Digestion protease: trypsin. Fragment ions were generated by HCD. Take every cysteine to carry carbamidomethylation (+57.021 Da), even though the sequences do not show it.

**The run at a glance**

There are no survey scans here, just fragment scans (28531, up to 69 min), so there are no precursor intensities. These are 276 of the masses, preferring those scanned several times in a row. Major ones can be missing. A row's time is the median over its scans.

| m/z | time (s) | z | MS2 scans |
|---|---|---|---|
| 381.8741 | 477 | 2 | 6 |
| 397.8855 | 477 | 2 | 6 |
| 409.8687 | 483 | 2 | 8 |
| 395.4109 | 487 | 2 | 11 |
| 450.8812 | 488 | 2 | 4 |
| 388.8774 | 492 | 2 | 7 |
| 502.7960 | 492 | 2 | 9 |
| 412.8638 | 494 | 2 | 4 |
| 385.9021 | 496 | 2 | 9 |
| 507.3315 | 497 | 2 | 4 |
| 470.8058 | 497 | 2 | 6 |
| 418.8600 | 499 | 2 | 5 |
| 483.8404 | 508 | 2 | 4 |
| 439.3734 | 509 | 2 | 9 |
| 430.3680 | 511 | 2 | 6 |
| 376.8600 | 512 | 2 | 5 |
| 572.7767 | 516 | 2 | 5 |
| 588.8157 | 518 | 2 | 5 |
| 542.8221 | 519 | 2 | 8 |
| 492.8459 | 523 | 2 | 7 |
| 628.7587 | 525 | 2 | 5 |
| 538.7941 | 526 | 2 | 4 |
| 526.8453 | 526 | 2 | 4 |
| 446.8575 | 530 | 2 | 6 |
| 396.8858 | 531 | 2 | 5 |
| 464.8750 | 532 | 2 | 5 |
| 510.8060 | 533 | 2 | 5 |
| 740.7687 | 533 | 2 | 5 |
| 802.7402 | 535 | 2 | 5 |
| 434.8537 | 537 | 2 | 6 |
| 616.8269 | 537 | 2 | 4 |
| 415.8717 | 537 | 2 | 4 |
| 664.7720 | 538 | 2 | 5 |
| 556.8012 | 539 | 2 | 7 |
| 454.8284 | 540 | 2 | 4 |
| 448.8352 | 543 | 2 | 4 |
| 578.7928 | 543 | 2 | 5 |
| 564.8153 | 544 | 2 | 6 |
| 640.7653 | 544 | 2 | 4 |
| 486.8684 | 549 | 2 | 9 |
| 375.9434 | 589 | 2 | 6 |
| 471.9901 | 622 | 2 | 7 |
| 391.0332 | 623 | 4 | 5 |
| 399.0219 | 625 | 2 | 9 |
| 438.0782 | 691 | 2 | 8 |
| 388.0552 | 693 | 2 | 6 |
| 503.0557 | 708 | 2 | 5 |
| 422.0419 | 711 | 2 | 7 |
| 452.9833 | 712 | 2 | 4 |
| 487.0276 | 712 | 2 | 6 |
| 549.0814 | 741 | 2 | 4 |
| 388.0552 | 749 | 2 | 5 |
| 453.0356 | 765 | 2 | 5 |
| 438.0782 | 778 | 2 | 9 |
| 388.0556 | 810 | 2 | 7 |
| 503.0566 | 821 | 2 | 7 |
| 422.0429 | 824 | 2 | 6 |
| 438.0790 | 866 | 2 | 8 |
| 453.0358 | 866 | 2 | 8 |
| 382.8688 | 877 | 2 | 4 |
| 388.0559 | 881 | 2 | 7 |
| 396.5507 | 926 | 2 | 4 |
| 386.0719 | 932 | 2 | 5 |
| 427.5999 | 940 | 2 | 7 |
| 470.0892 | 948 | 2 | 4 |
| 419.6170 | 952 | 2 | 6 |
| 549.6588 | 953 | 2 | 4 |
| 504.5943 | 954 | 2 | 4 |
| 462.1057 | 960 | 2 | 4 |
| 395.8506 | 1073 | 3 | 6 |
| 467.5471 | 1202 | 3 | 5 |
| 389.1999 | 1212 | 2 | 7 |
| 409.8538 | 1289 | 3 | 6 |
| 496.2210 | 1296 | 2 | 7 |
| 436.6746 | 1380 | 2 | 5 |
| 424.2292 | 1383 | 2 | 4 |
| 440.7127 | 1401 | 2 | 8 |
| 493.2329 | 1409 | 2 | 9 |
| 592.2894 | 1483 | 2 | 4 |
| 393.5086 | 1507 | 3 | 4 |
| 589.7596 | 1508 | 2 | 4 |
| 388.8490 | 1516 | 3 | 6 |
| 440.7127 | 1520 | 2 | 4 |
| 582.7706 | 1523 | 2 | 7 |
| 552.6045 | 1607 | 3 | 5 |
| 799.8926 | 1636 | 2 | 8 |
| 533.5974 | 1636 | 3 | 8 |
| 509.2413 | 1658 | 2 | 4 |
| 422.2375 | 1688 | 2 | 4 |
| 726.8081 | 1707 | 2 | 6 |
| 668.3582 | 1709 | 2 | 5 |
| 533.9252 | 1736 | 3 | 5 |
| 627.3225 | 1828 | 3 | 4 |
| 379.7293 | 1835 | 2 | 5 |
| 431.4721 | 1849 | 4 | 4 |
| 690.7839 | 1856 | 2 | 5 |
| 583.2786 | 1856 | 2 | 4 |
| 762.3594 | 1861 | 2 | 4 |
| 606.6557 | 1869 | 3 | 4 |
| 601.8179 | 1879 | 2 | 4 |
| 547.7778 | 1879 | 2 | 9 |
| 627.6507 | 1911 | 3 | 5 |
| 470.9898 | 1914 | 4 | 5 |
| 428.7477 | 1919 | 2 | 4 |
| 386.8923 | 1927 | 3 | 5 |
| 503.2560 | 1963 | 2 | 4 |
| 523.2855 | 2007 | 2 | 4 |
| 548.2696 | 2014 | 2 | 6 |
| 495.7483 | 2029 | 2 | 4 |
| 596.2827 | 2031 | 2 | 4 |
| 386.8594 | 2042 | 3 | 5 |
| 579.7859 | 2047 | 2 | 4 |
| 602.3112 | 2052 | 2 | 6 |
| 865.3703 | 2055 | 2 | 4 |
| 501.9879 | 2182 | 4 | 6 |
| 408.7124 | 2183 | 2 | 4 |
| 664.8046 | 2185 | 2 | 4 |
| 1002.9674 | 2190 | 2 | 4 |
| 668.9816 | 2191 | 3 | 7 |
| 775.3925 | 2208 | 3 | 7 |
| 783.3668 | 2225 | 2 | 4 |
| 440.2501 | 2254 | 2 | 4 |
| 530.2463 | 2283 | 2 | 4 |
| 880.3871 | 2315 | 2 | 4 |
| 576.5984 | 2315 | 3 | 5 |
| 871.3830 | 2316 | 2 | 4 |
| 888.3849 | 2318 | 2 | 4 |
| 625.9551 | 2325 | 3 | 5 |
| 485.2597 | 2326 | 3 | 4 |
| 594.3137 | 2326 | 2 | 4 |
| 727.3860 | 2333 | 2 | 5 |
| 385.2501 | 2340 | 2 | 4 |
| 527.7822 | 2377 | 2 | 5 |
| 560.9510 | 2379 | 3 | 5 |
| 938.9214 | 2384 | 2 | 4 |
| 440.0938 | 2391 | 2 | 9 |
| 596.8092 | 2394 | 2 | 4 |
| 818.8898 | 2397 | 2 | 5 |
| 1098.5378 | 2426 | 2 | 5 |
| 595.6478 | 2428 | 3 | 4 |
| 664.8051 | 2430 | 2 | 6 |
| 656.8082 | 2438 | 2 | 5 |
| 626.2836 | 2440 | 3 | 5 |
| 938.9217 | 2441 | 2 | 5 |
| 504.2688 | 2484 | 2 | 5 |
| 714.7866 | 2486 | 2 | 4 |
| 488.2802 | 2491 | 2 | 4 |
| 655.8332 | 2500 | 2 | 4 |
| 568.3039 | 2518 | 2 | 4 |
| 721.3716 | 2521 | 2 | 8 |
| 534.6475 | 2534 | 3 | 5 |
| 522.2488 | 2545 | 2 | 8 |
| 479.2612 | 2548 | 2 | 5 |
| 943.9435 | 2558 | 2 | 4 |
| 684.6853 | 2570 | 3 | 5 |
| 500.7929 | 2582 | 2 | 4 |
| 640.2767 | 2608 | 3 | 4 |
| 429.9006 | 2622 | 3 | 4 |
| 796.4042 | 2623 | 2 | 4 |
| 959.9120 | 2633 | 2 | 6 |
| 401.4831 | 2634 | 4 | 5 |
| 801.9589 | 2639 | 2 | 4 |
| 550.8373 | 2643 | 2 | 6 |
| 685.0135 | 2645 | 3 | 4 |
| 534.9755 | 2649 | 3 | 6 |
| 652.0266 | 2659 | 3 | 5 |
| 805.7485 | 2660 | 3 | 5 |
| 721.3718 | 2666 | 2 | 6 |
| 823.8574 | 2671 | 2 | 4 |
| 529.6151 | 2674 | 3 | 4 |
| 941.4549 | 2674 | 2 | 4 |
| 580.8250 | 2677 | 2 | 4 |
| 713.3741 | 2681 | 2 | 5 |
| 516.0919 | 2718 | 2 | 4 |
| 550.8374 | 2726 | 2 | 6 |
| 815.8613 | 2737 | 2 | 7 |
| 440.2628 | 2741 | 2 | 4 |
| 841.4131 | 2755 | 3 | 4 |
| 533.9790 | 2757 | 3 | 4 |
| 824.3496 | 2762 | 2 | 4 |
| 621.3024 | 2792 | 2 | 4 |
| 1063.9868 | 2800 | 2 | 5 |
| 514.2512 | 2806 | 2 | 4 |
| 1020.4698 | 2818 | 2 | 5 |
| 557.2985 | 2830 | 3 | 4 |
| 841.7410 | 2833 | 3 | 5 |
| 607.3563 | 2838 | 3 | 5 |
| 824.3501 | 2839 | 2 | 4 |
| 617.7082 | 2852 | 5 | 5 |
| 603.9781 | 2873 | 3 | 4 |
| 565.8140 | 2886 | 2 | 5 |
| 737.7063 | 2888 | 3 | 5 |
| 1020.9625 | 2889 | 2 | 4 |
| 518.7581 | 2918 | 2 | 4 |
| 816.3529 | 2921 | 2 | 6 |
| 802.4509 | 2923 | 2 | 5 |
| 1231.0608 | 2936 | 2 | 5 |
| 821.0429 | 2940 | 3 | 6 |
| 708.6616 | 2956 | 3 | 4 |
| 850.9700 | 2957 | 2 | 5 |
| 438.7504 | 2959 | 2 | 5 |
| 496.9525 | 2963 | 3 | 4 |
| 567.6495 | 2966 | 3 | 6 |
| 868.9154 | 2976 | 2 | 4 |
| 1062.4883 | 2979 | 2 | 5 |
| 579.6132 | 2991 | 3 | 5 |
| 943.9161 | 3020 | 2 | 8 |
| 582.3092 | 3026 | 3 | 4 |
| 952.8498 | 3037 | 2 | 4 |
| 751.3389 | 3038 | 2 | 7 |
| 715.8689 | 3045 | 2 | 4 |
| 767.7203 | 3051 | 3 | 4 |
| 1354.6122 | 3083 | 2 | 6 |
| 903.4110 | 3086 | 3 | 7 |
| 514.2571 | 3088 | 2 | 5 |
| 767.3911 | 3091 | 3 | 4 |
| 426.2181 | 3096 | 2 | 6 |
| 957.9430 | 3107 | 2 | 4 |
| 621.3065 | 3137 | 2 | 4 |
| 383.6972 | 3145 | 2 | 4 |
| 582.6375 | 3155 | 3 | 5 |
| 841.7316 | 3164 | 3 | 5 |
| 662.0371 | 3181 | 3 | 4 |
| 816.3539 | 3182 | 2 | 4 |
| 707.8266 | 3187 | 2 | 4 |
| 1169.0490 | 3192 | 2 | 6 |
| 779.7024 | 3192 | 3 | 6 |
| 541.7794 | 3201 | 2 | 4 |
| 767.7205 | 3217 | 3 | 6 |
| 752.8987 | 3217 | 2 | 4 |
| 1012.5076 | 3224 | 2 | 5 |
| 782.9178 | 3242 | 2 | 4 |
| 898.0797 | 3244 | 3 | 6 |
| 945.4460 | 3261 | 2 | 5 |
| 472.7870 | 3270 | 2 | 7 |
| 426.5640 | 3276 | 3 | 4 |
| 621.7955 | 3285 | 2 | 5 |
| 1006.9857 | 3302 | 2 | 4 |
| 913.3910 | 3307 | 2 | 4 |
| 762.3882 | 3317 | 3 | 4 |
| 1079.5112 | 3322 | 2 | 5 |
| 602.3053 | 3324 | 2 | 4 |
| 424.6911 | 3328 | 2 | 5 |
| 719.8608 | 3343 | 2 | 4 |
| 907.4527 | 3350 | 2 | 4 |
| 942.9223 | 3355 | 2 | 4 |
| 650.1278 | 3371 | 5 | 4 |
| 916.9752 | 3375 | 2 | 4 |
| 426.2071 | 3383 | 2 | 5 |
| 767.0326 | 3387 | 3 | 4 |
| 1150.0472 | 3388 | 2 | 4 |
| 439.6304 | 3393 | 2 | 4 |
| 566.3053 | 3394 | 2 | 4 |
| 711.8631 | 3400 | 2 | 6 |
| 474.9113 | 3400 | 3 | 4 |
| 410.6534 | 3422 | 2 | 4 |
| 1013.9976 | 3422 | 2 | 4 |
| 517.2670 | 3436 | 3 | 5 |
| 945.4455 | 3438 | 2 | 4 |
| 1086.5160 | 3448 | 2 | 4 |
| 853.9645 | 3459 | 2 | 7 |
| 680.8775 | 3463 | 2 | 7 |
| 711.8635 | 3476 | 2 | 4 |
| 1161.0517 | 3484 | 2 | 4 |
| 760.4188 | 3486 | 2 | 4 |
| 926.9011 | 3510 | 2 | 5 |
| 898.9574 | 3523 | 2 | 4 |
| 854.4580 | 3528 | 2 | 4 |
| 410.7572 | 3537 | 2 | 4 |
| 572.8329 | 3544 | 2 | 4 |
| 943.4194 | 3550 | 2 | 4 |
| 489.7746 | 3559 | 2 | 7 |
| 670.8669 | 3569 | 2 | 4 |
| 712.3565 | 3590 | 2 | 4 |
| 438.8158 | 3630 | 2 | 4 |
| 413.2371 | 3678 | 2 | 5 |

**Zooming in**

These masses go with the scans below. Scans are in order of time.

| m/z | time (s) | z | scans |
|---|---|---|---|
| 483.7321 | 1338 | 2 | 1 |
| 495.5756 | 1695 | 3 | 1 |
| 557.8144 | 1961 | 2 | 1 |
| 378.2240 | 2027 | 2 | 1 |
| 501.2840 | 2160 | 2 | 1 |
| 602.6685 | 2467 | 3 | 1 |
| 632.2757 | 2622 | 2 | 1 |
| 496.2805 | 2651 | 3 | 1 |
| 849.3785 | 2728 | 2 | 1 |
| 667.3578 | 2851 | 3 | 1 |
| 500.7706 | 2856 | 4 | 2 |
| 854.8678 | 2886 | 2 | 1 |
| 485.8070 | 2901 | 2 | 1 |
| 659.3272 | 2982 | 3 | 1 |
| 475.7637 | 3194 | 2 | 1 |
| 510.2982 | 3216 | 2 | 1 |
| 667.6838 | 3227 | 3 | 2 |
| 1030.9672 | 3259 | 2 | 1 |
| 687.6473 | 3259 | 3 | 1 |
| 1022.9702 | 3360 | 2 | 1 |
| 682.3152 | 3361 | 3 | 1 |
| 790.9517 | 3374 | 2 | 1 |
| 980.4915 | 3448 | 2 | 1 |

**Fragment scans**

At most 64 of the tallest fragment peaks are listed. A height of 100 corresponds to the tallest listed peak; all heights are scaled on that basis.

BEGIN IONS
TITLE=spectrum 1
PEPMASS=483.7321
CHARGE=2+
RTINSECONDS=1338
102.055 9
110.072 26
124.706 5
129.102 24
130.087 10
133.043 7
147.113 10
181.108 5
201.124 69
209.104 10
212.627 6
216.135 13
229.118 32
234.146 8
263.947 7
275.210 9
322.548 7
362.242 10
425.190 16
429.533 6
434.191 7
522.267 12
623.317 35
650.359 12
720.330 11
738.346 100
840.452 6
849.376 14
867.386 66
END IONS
Proposed sequence: VEDTCSKK
Certainty: 99%
Identified fragments: y1 (147.11) | y2 (275.21) | y3 (362.24) | y4 (522.27) | y5 (623.32) | y6 (738.35) | y7 (867.39) | y7 2+ (434.19) | b2 (229.12) | y1-H2O (129.10) | y1-NH3 (130.09) | y6-H2O (720.33) | y7-H2O (849.38) | y7-H2O 2+ (425.19) | a2 (201.12) | internal-SK (216.14) | imm E (102.06) | imm C(cam) (133.04)

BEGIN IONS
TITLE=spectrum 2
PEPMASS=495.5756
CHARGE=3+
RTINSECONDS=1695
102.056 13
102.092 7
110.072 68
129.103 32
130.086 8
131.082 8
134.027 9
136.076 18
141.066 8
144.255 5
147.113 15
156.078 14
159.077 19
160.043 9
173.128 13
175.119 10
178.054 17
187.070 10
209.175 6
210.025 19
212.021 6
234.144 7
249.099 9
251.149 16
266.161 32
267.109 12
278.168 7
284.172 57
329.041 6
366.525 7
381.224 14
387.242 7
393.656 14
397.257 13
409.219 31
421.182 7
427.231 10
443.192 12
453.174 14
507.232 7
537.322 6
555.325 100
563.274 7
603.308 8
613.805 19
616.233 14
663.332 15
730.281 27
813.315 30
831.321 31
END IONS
Proposed sequence: GEEHYNTVSAIHK
Certainty: 99%
Identified fragments: y1 (147.11) | y2 (284.17) | y3 (397.26) | y5 (555.33) | y5 2+ (278.17) | b2 (187.07) | b4 (453.17) | b5 (616.23) | b6 (730.28) | b7 (831.32) | y1-H2O (129.10) | y1-NH3 (130.09) | y2-H2O (266.16) | y5-H2O (537.32) | b7-H2O (813.32) | a2 (159.08) | internal-EH-H2O (249.10) | internal-IH (251.15) | internal-EH (267.11) | internal-SAIH (409.22) | imm E (102.06) | imm H (110.07) | imm Y (136.08)

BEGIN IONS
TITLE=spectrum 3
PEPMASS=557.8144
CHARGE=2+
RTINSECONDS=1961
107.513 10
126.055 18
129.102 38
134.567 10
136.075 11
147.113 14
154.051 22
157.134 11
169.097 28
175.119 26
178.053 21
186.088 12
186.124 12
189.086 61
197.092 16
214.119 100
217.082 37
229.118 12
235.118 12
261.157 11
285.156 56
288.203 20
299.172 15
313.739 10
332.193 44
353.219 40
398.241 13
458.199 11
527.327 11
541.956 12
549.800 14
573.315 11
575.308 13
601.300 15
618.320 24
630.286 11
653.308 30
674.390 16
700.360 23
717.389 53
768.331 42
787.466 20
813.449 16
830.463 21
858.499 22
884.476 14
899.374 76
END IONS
Proposed sequence: VNALVER(cit)ANK
Certainty: 90%
Identified fragments: y1 (147.11) | y2 (261.16) | y3 (332.19) | y5 (618.32) | y6 (717.39) | b2 (214.12) | b3 (285.16) | b4 (398.24) | y1-H2O (129.10) | y5-NH3 (601.30) | y6-NH3 (700.36) | y7-NH3 (813.45) | b2-NH3 (197.09) | a2 (186.12) | internal-NAL (299.17)

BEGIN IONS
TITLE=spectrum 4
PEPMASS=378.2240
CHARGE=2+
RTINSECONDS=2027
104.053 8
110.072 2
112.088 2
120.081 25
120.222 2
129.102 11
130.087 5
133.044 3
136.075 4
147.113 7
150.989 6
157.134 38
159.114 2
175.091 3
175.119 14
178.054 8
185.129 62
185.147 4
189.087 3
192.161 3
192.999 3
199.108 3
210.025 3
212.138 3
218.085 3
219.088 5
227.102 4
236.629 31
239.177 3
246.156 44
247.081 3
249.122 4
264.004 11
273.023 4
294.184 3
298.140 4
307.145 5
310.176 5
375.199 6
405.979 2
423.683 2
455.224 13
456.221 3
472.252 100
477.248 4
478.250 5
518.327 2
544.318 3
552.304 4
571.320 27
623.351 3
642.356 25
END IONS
Proposed sequence: LAVPEAR
Certainty: 99%
Identified fragments: y1 (175.12) | y2 (246.16) | y3 (375.20) | y4 (472.25) | y4 2+ (236.63) | y5 (571.32) | y6 (642.36) | b2 (185.13) | y4-NH3 (455.22) | a2 (157.13) | internal-PE-CO (199.11) | internal-PE (227.10) | internal-PEA (298.14) | imm R-NH3 (112.09)

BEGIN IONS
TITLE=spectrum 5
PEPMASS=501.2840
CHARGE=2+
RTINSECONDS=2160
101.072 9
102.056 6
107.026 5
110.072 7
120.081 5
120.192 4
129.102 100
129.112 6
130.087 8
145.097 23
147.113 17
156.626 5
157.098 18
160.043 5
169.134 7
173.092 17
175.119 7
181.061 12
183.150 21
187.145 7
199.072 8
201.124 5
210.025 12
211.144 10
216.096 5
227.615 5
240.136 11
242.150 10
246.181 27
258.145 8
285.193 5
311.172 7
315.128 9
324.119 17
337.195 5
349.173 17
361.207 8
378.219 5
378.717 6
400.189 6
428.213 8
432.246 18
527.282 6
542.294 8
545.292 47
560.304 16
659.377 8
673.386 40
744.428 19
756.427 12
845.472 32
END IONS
Proposed sequence: GVTALQADVK
Certainty: 99%
Identified fragments: y1 (147.11) | y2 (246.18) | y3 (361.21) | y4 (432.25) | y5 (560.30) | y6 (673.39) | y6 2+ (337.20) | y7 (744.43) | y8 (845.47) | b2 (157.10) | b3 (258.15) | y1-NH3 (130.09) | y5-H2O (542.29) | b3-H2O (240.14) | b4-H2O (311.17) | a2 (129.10) | internal-TA-CO (145.10) | internal-TA (173.09) | internal-VT (201.12) | internal-LQ (242.15) | internal-QAD (315.13) | internal-LQAD (428.21) | imm Q (101.07)

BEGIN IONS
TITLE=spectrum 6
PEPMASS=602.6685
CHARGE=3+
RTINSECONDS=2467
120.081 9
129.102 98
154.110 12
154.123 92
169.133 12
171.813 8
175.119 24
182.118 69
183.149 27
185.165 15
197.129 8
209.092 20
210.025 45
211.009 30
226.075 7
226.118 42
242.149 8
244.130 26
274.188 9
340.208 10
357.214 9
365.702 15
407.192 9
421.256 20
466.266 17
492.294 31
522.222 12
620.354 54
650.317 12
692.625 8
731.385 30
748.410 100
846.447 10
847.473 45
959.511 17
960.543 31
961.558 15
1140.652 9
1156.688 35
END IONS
Proposed sequence: DKYDKPVLVQQAFVR
Certainty: 99%
Identified fragments: y1 (175.12) | y2 (274.19) | y3 (421.26) | y4 (492.29) | y5 (620.35) | y6 (748.41) | y7 (847.47) | y10 (1156.69) | b2 (244.13) | b3 (407.19) | b4 (522.22) | b5 (650.32) | b7 (846.45) | b8 (959.51) | y6-NH3 (731.39) | b2-H2O (226.12) | internal-PV-CO (169.13) | internal-PV (197.13) | imm F (120.08)

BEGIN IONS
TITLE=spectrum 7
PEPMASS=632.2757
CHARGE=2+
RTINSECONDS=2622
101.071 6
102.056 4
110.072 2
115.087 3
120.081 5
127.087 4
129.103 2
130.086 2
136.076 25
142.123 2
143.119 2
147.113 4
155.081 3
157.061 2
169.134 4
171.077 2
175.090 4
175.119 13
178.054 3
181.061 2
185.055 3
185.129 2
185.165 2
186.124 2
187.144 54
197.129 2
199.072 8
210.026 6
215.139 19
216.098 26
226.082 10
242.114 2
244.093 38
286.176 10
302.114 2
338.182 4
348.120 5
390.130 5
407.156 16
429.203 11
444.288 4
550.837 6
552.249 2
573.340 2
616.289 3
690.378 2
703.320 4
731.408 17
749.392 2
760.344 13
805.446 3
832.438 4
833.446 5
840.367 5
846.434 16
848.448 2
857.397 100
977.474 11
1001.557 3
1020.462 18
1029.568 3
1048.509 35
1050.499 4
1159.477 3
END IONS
Proposed sequence: NEYPGSFYMR
Certainty: 98%
Identified fragments: y1 (175.12) | y4 (616.29) | y5 (703.32) | y6 (760.34) | y7 (857.40) | y7 2+ (429.20) | y8 (1020.46) | b2 (244.09) | b3 (407.16) | y7-NH3 (840.37) | b2-H2O (226.08) | b3-NH3 (390.13) | a2 (216.10) | internal-PG-CO (127.09) | internal-PG (155.08) | internal-PGS (242.11) | internal-PGSFY (552.25) | imm E (102.06) | imm F (120.08) | imm Y (136.08)

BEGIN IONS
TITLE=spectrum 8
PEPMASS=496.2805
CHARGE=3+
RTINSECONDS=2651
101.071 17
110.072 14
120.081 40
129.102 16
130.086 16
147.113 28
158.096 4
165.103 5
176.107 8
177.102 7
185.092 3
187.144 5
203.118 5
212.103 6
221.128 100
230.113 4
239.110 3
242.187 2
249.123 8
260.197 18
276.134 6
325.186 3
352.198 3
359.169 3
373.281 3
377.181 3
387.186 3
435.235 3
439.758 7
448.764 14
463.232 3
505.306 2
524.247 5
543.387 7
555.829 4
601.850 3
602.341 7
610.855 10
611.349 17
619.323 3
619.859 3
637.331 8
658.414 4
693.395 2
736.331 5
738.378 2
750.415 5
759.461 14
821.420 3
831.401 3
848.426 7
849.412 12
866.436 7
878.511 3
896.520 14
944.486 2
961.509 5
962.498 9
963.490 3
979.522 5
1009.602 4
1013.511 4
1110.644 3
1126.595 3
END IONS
Proposed sequence: TFQTIHTDGLIIK
Certainty: 99%
Identified fragments: y1 (147.11) | y2 (260.20) | y3 (373.28) | y3 2+ (187.14) | y5 (543.39) | y6 (658.41) | y7 (759.46) | y8 (896.52) | y8 2+ (448.76) | y9 (1009.60) | y9 2+ (505.31) | y10 (1110.64) | y10 2+ (555.83) | y11 2+ (619.86) | y12 2+ (693.40) | b2 (249.12) | b3 (377.18) | y1-H2O (129.10) | y1-NH3 (130.09) | y2-H2O (242.19) | y8-H2O (878.51) | y8-H2O 2+ (439.76) | y11-H2O 2+ (610.86) | y11-NH3 2+ (611.35) | b3-H2O (359.17) | a2 (221.13) | internal-QT-H2O (212.10) | internal-QT (230.11) | internal-FQ (276.13) | internal-TIH (352.20) | internal-TDGL (387.19) | imm Q (101.07) | imm H (110.07) | imm F (120.08)

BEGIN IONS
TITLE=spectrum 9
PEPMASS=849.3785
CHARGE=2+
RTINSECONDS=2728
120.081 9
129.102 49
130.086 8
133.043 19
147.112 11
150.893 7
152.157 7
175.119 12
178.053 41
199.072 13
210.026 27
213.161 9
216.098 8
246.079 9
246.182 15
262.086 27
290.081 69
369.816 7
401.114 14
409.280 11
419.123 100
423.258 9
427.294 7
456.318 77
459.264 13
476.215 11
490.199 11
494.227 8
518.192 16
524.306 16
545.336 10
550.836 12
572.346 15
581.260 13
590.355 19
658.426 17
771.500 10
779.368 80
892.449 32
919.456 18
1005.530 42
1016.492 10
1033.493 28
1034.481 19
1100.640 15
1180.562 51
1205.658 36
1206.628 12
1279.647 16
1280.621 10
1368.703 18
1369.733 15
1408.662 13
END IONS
Proposed sequence: CEEVFNSCTDPLVK
Certainty: 99%
Identified fragments: y1 (147.11) | y2 (246.18) | y4 (456.32) | y8 (919.46) | y9 (1033.49) | y10 (1180.56) | y11 (1279.65) | y12 (1408.66) | b2 (290.08) | b3 (419.12) | b4 (518.19) | y1-H2O (129.10) | y1-NH3 (130.09) | b3-H2O (401.11) | a1 (133.04) | a2 (262.09) | a4 (490.20) | internal-LV (213.16) | imm F (120.08)

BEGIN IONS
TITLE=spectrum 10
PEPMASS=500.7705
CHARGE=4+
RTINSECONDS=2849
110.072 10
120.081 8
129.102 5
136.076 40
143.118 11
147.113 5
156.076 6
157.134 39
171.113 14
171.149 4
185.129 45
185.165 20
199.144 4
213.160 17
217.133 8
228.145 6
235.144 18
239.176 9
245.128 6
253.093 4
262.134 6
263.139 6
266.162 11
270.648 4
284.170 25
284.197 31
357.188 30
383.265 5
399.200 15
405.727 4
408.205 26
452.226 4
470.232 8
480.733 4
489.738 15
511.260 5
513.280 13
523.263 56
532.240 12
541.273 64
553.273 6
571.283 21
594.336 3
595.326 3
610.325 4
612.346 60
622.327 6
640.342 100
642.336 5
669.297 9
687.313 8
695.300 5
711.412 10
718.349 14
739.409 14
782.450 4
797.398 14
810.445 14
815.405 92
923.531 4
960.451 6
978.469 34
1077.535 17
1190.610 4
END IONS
Proposed sequence: RAEPSVVAIVYPFTADHK
Certainty: 99%
Identified fragments: y1 (147.11) | y2 (284.17) | y3 (399.20) | y4 (470.23) | y5 (571.28) | y6 (718.35) | y7 (815.41) | y7 2+ (408.21) | y8 (978.47) | y8 2+ (489.74) | y9 (1077.54) | y10 (1190.61) | b2 (228.15) | b3 (357.19) | b5 (541.27) | b6 (640.34) | b7 (739.41) | b8 (810.45) | b8 2+ (405.73) | b9 (923.53) | y1-H2O (129.10) | y2-H2O (266.16) | y4-H2O (452.23) | y5-H2O (553.27) | y7-H2O (797.40) | y8-H2O (960.45) | y8-H2O 2+ (480.73) | b5-H2O (523.26) | b5-H2O 2+ (262.13) | b6-H2O (622.33) | a5 (513.28) | a6 (612.35) | a7 (711.41) | a8 (782.45) | internal-VA-CO (143.12) | internal-AI-CO (157.13) | internal-VA (171.11) | internal-VV-CO (171.15) | internal-AI (185.13) | internal-IV-CO (185.17) | internal-VV (199.14) | internal-IV (213.16) | internal-PF-CO (217.13) | internal-VY-CO (235.14) | internal-PF (245.13) | internal-DH (253.09) | internal-VY (263.14) | internal-VAI (284.20) | internal-VVAI (383.27) | internal-PFTAD (532.24) | internal-PFTADH (669.30) | imm H (110.07) | imm F (120.08) | imm Y (136.08)

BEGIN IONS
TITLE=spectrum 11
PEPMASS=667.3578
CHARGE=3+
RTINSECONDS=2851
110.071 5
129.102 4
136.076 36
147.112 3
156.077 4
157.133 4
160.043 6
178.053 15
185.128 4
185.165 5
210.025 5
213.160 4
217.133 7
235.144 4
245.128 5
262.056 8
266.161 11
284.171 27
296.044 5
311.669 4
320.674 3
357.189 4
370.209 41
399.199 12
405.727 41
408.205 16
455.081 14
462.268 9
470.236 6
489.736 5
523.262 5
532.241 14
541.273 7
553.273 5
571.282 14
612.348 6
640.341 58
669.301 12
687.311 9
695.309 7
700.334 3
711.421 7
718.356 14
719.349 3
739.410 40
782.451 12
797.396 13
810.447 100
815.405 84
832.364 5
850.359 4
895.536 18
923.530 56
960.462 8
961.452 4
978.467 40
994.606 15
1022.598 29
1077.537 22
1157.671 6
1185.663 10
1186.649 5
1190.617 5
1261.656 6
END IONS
The same neutral mass as scan 10, in a different charge state and at about the same time. Recurring here: scan 10's y5, y6, y7, y7 2+, y8, y8 2+, y9 and y10.
Proposed sequence: RAEPSVVAIVYPFTADHK
Certainty: 99%
Identified fragments: y1 (147.11) | y2 (284.17) | y3 (399.20) | y4 (470.24) | y5 (571.28) | y6 (718.36) | y7 (815.41) | y7 2+ (408.21) | y8 (978.47) | y8 2+ (489.74) | y9 (1077.54) | y10 (1190.62) | y11 (1261.66) | b3 (357.19) | b5 (541.27) | b6 (640.34) | b6 2+ (320.67) | b7 (739.41) | b7 2+ (370.21) | b8 (810.45) | b8 2+ (405.73) | b9 (923.53) | b9 2+ (462.27) | b10 (1022.60) | b11 (1185.66) | y1-H2O (129.10) | y2-H2O (266.16) | y5-H2O (553.27) | y7-H2O (797.40) | y8-H2O (960.46) | b5-H2O (523.26) | b6-H2O 2+ (311.67) | a6 (612.35) | a8 (782.45) | a9 (895.54) | a10 (994.61) | a11 (1157.67) | internal-AI-CO (157.13) | internal-AI (185.13) | internal-IV-CO (185.17) | internal-IV (213.16) | internal-PF-CO (217.13) | internal-PF (245.13) | internal-PFTAD (532.24) | internal-PFTADH (669.30) | imm H (110.07) | imm Y (136.08)

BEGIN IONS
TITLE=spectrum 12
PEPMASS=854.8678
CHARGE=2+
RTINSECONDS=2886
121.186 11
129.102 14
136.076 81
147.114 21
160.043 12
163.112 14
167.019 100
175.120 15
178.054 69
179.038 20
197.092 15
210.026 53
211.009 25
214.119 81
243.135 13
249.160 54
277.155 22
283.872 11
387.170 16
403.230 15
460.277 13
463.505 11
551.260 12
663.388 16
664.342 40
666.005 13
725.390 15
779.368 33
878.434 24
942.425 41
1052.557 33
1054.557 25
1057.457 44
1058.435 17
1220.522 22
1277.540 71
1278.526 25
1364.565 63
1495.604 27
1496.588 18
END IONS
Proposed sequence: VNMSGYDYDFNVER
Certainty: 99%
Identified fragments: y1 (175.12) | y3 (403.23) | y5 (664.34) | y6 (779.37) | y7 (942.43) | y8 (1057.46) | y9 (1220.52) | y10 (1277.54) | y11 (1364.57) | y12 (1495.60) | b2 (214.12) | b2-NH3 (197.09) | imm Y (136.08)

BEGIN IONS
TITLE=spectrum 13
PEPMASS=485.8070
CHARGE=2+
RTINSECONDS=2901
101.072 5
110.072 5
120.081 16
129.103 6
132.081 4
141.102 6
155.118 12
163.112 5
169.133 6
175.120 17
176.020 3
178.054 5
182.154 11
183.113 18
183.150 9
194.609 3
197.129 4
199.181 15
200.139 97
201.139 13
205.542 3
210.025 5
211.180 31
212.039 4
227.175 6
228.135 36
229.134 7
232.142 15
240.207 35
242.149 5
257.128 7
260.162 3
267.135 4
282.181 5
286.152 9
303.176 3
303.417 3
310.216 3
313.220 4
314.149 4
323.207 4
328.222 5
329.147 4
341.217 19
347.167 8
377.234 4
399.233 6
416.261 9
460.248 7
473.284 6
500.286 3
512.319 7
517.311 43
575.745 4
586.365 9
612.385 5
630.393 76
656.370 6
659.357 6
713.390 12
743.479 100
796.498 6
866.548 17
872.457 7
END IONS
Proposed sequence: NLLLTLQR
Certainty: 99%
Identified fragments: y1 (175.12) | y2 (303.18) | y3 (416.26) | y4 (517.31) | y5 (630.39) | y6 (743.48) | b2 (228.14) | b3 (341.22) | b7 (796.50) | y2-NH3 (286.15) | y3-NH3 (399.23) | y4-NH3 (500.29) | y5-H2O (612.39) | b3-H2O (323.21) | a2 (200.14) | a3 (313.22) | internal-LL-CO (199.18) | internal-LL (227.18) | internal-LQ (242.15) | internal-LLT (328.22) | imm Q (101.07)

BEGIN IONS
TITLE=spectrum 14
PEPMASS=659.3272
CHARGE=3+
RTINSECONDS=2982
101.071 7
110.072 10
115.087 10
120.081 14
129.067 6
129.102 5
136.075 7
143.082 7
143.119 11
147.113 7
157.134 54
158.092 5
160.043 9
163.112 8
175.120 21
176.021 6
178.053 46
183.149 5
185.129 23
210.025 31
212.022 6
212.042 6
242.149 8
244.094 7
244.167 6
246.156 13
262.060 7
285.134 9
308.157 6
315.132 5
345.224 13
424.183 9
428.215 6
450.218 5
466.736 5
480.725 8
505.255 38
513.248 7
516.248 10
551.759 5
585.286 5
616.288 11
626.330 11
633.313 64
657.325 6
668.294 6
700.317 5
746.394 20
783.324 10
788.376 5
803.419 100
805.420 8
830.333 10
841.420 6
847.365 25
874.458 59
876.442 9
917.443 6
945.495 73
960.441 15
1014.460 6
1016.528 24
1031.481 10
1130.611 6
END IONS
Proposed sequence: ALDGAR(cit)DM(ox)LAAAGLQCVAR
Certainty: 90%
Identified fragments: y1 (175.12) | y2 (246.16) | y3 (345.22) | y4 (505.26) | y5 (633.31) | y6 (746.39) | y7 (803.42) | y8 (874.46) | y9 (945.50) | y10 (1016.53) | b2 (185.13) | b5 (428.22) | b7 (700.32) | b8 (847.37) | b8 2+ (424.18) | b9 (960.44) | b9 2+ (480.73) | b10 (1031.48) | b10 2+ (516.25) | b11 2+ (551.76) | y1-NH3 (158.09) | y5-NH3 (616.29) | b8-NH3 (830.33) | b10-NH3 (1014.46) | a2 (157.13) | internal-AA-CO (115.09) | internal-GA (129.07) | internal-AA (143.08) | internal-LQ (242.15) | internal-DGA (244.09) | imm Q (101.07)

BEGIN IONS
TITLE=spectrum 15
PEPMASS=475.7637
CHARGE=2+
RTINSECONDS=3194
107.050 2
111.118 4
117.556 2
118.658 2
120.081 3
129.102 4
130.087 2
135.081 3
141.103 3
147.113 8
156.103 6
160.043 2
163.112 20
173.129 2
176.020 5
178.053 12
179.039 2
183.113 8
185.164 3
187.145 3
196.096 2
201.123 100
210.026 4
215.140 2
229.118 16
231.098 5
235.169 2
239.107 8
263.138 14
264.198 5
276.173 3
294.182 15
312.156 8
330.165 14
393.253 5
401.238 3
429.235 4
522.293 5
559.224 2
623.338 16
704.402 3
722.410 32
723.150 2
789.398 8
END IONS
Proposed sequence: DIVTEVFK
Certainty: 99%
Identified fragments: y1 (147.11) | y2 (294.18) | y3 (393.25) | y4 (522.29) | y5 (623.34) | y6 (722.41) | b2 (229.12) | b4 (429.24) | y1-H2O (129.10) | y1-NH3 (130.09) | y2-H2O (276.17) | y6-H2O (704.40) | a2 (201.12) | a4 (401.24) | internal-TE (231.10) | internal-VTE-H2O (312.16) | internal-VTE (330.17) | imm F (120.08)

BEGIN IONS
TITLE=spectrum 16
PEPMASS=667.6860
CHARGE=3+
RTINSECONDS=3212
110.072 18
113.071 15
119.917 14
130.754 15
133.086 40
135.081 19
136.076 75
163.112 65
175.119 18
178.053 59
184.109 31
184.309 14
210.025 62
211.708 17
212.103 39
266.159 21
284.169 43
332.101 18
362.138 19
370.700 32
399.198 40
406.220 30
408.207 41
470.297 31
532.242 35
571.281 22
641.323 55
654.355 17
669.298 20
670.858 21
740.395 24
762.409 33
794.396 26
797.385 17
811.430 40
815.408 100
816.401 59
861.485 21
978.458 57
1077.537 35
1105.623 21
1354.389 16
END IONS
Proposed sequence: no reliable match

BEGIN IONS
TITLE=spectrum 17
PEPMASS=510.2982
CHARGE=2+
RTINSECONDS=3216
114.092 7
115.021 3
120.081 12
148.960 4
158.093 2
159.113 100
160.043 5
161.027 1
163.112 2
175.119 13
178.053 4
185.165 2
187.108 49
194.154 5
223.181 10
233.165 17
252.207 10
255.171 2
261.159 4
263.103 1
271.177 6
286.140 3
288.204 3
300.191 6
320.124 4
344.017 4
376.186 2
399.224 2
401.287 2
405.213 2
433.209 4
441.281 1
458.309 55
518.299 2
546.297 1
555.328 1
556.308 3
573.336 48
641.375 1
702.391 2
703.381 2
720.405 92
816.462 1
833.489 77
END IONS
Proposed sequence: SVIFDGILR
Certainty: 99%
Identified fragments: y1 (175.12) | y2 (288.20) | y3 (401.29) | y4 (458.31) | y5 (573.34) | y6 (720.41) | y7 (833.49) | b2 (187.11) | b3 (300.19) | y1-NH3 (158.09) | y2-NH3 (271.18) | y4-NH3 (441.28) | y5-H2O (555.33) | y5-NH3 (556.31) | y6-H2O (702.39) | y6-NH3 (703.38) | y7-NH3 (816.46) | a2 (159.11) | internal-IF-CO (233.17) | internal-IF (261.16) | internal-FD (263.10) | internal-DGI (286.14) | internal-FDG (320.12) | internal-IFD (376.19) | internal-DGIL (399.22) | internal-IFDG (433.21) | imm F (120.08)

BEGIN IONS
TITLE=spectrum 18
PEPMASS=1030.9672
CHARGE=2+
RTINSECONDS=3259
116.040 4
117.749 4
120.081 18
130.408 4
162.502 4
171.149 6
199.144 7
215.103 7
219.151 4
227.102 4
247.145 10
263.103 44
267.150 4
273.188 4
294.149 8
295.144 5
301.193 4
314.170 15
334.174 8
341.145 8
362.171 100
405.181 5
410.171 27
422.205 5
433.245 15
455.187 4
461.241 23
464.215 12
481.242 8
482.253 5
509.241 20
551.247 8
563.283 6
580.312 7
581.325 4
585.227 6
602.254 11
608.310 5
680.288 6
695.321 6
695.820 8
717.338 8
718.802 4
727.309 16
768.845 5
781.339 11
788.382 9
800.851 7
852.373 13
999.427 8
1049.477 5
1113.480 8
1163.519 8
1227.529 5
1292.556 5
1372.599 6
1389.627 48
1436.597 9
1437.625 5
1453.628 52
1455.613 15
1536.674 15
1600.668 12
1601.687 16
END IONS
Proposed sequence: FDVVFPENNFATEEQM(ox)K
Certainty: 99%
Identified fragments: y2 (294.15) | y3 (422.21) | y4 (551.25) | y5 (680.29) | y6 (781.34) | y7 (852.37) | y8 (999.43) | y9 (1113.48) | y10 (1227.53) | y12 (1453.63) | y12 2+ (727.31) | y13 (1600.67) | y13 2+ (800.85) | b2 (263.10) | b3 (362.17) | b4 (461.24) | b5 (608.31) | y3-NH3 (405.18) | y6-CH4SO (717.34) | y7-CH4SO (788.38) | y12-CH4SO (1389.63) | y12-NH3 (1436.60) | y12-CH4SO 2+ (695.32) | y12-NH3 2+ (718.80) | y13-CH4SO 2+ (768.85) | a3 (334.17) | a4 (433.25) | a5 (580.31) | internal-VV-CO (171.15) | internal-VV (199.14) | internal-DV (215.10) | internal-VF-CO (219.15) | internal-PE (227.10) | internal-VF (247.15) | internal-DVV (314.17) | internal-PEN (341.15) | internal-PENN (455.19) | internal-PENNF (602.25) | imm F (120.08) | y12-CH4SO 2+ isotope (695.82)

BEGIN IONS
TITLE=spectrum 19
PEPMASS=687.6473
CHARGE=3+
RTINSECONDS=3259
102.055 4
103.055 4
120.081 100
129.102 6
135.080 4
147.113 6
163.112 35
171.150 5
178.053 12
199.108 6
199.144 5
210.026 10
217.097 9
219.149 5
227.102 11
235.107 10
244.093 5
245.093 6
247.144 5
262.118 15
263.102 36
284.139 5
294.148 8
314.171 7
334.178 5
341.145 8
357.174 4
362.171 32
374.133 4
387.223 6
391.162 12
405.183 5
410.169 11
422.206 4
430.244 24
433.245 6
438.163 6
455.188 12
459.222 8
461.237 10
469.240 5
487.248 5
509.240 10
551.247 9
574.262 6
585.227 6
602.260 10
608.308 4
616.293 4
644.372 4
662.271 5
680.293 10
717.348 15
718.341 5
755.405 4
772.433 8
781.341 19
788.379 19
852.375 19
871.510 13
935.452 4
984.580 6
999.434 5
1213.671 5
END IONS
Same neutral mass as scan 18, at another charge and at about the same time. The peaks in common include scan 18's b5, y2, y3, y4, y5, y6, y7 and y8.
Proposed sequence: FDVVFPENNFATEEQM(ox)K
Certainty: 99%
Identified fragments: y1 (147.11) | y2 (294.15) | y3 (422.21) | y4 (551.25) | y5 (680.29) | y6 (781.34) | y7 (852.38) | y8 (999.43) | b2 (263.10) | b3 (362.17) | b4 (461.24) | b5 (608.31) | y1-H2O (129.10) | y3-NH3 (405.18) | y4-CH4SO (487.25) | y5-CH4SO (616.29) | y7-CH4SO (788.38) | y8-CH4SO (935.45) | b2-H2O (245.09) | a2 (235.11) | a3 (334.18) | a4 (433.25) | internal-VV-CO (171.15) | internal-PE-CO (199.11) | internal-VV (199.14) | internal-VF-CO (219.15) | internal-PE (227.10) | internal-EN (244.09) | internal-VF (247.14) | internal-NF (262.12) | internal-DVV (314.17) | internal-PEN (341.15) | internal-PENN (455.19) | internal-PENNF (602.26) | imm E (102.06) | imm F (120.08)

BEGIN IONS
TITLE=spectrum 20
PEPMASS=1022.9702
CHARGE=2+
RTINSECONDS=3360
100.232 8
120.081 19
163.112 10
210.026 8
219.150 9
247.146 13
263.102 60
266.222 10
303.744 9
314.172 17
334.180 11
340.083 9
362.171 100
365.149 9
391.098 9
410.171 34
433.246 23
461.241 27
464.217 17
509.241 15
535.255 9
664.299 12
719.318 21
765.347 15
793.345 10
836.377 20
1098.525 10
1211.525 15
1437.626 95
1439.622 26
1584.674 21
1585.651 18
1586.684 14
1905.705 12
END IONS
Relative to scan 18, this peptide measures about 15.99 Da lighter. The peaks in common include that scan's b2, b3 and b4. Moved by the same mass: scan 18's y4 to 535.26, y5 to 664.30, y6 to 765.35, y7 to 836.38, y10 to 1211.53.
Proposed sequence: FDVVFPENNFATEEQMK
Certainty: 99%
Identified fragments: y4 (535.26) | y5 (664.30) | y6 (765.35) | y7 (836.38) | y10 (1211.53) | y12 (1437.63) | y12 2+ (719.32) | y13 (1584.67) | b2 (263.10) | b3 (362.17) | b4 (461.24) | a3 (334.18) | a4 (433.25) | internal-VF-CO (219.15) | internal-VF (247.15) | internal-DVV (314.17) | imm F (120.08)

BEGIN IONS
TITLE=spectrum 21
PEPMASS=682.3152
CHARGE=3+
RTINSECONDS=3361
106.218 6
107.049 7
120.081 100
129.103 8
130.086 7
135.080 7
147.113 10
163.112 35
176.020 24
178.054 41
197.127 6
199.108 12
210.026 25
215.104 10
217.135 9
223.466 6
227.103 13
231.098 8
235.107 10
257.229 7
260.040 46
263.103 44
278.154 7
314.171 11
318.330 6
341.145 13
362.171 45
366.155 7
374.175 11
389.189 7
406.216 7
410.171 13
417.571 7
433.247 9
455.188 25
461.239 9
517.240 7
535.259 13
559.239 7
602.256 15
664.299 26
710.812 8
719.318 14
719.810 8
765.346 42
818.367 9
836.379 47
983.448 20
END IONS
Same neutral mass as scan 20, at another charge and at about the same time. The peaks in common include that scan's b2, b3, b4, y4, y5, y6, y7 and y12 2+.
Proposed sequence: FDVVFPENNFATEEQMK
Certainty: 99%
Identified fragments: y1 (147.11) | y2 (278.15) | y3 (406.22) | y4 (535.26) | y5 (664.30) | y6 (765.35) | y7 (836.38) | y8 (983.45) | y12 2+ (719.32) | b2 (263.10) | b3 (362.17) | b4 (461.24) | y1-H2O (129.10) | y1-NH3 (130.09) | y3-NH3 (389.19) | y4-H2O (517.24) | y6-H2O 2+ (374.18) | y7-H2O (818.37) | y12-NH3 2+ (710.81) | a2 (235.11) | a4 (433.25) | internal-PE-CO (199.11) | internal-DV (215.10) | internal-PE (227.10) | internal-TE (231.10) | internal-DVV (314.17) | internal-PEN (341.15) | internal-PENN (455.19) | internal-PENNF (602.26) | imm F (120.08)

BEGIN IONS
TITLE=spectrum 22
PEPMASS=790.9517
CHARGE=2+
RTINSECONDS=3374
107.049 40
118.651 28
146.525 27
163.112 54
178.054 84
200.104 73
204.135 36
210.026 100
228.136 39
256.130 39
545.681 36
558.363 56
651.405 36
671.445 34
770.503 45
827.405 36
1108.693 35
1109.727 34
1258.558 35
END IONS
Proposed sequence: AQEGSPQIVIGALIGK
Certainty: 90%
Identified fragments: y2 (204.14) | y6 (558.36) | y7 (671.45) | y8 (770.50) | y11 (1108.69) | b2 (200.10)

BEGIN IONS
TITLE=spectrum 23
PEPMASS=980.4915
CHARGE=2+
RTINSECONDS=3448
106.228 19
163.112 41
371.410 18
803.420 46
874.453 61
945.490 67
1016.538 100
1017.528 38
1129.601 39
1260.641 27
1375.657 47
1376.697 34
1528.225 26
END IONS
Proposed sequence: ALDGARDMLAAAGLQCVAR selected as M+1
Certainty: 90%
Identified fragments: y7 (803.42) | y8 (874.45) | y9 (945.49) | y10 (1016.54) | y11 (1129.60) | y12 (1260.64) | y13 (1375.66)

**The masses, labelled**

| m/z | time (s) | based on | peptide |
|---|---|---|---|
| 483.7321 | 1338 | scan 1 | VEDTCSKK |
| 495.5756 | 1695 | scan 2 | GEEHYNTVSAIHK |
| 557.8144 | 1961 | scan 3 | VNALVER(cit)ANK |
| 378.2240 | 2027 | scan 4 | LAVPEAR |
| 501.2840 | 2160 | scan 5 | GVTALQADVK |
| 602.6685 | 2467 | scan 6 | DKYDKPVLVQQAFVR |
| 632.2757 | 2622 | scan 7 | NEYPGSFYMR |
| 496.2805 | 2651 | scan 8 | TFQTIHTDGLIIK |
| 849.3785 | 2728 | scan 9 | CEEVFNSCTDPLVK |
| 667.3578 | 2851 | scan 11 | RAEPSVVAIVYPFTADHK |
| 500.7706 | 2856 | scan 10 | RAEPSVVAIVYPFTADHK |
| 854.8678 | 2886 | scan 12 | VNMSGYDYDFNVER |
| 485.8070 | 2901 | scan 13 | NLLLTLQR |
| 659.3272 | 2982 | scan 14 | ALDGAR(cit)DM(ox)LAAAGLQCVAR |
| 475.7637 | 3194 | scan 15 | DIVTEVFK |
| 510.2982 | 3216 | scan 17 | SVIFDGILR |
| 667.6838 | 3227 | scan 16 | not assigned |
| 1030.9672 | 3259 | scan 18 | FDVVFPENNFATEEQM(ox)K |
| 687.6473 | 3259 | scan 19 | FDVVFPENNFATEEQM(ox)K |
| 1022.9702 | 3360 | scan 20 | FDVVFPENNFATEEQMK |
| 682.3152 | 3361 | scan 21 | FDVVFPENNFATEEQMK |
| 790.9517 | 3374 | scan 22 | AQEGSPQIVIGALIGK |
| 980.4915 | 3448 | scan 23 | ALDGARDMLAAAGLQCVAR selected as M+1 |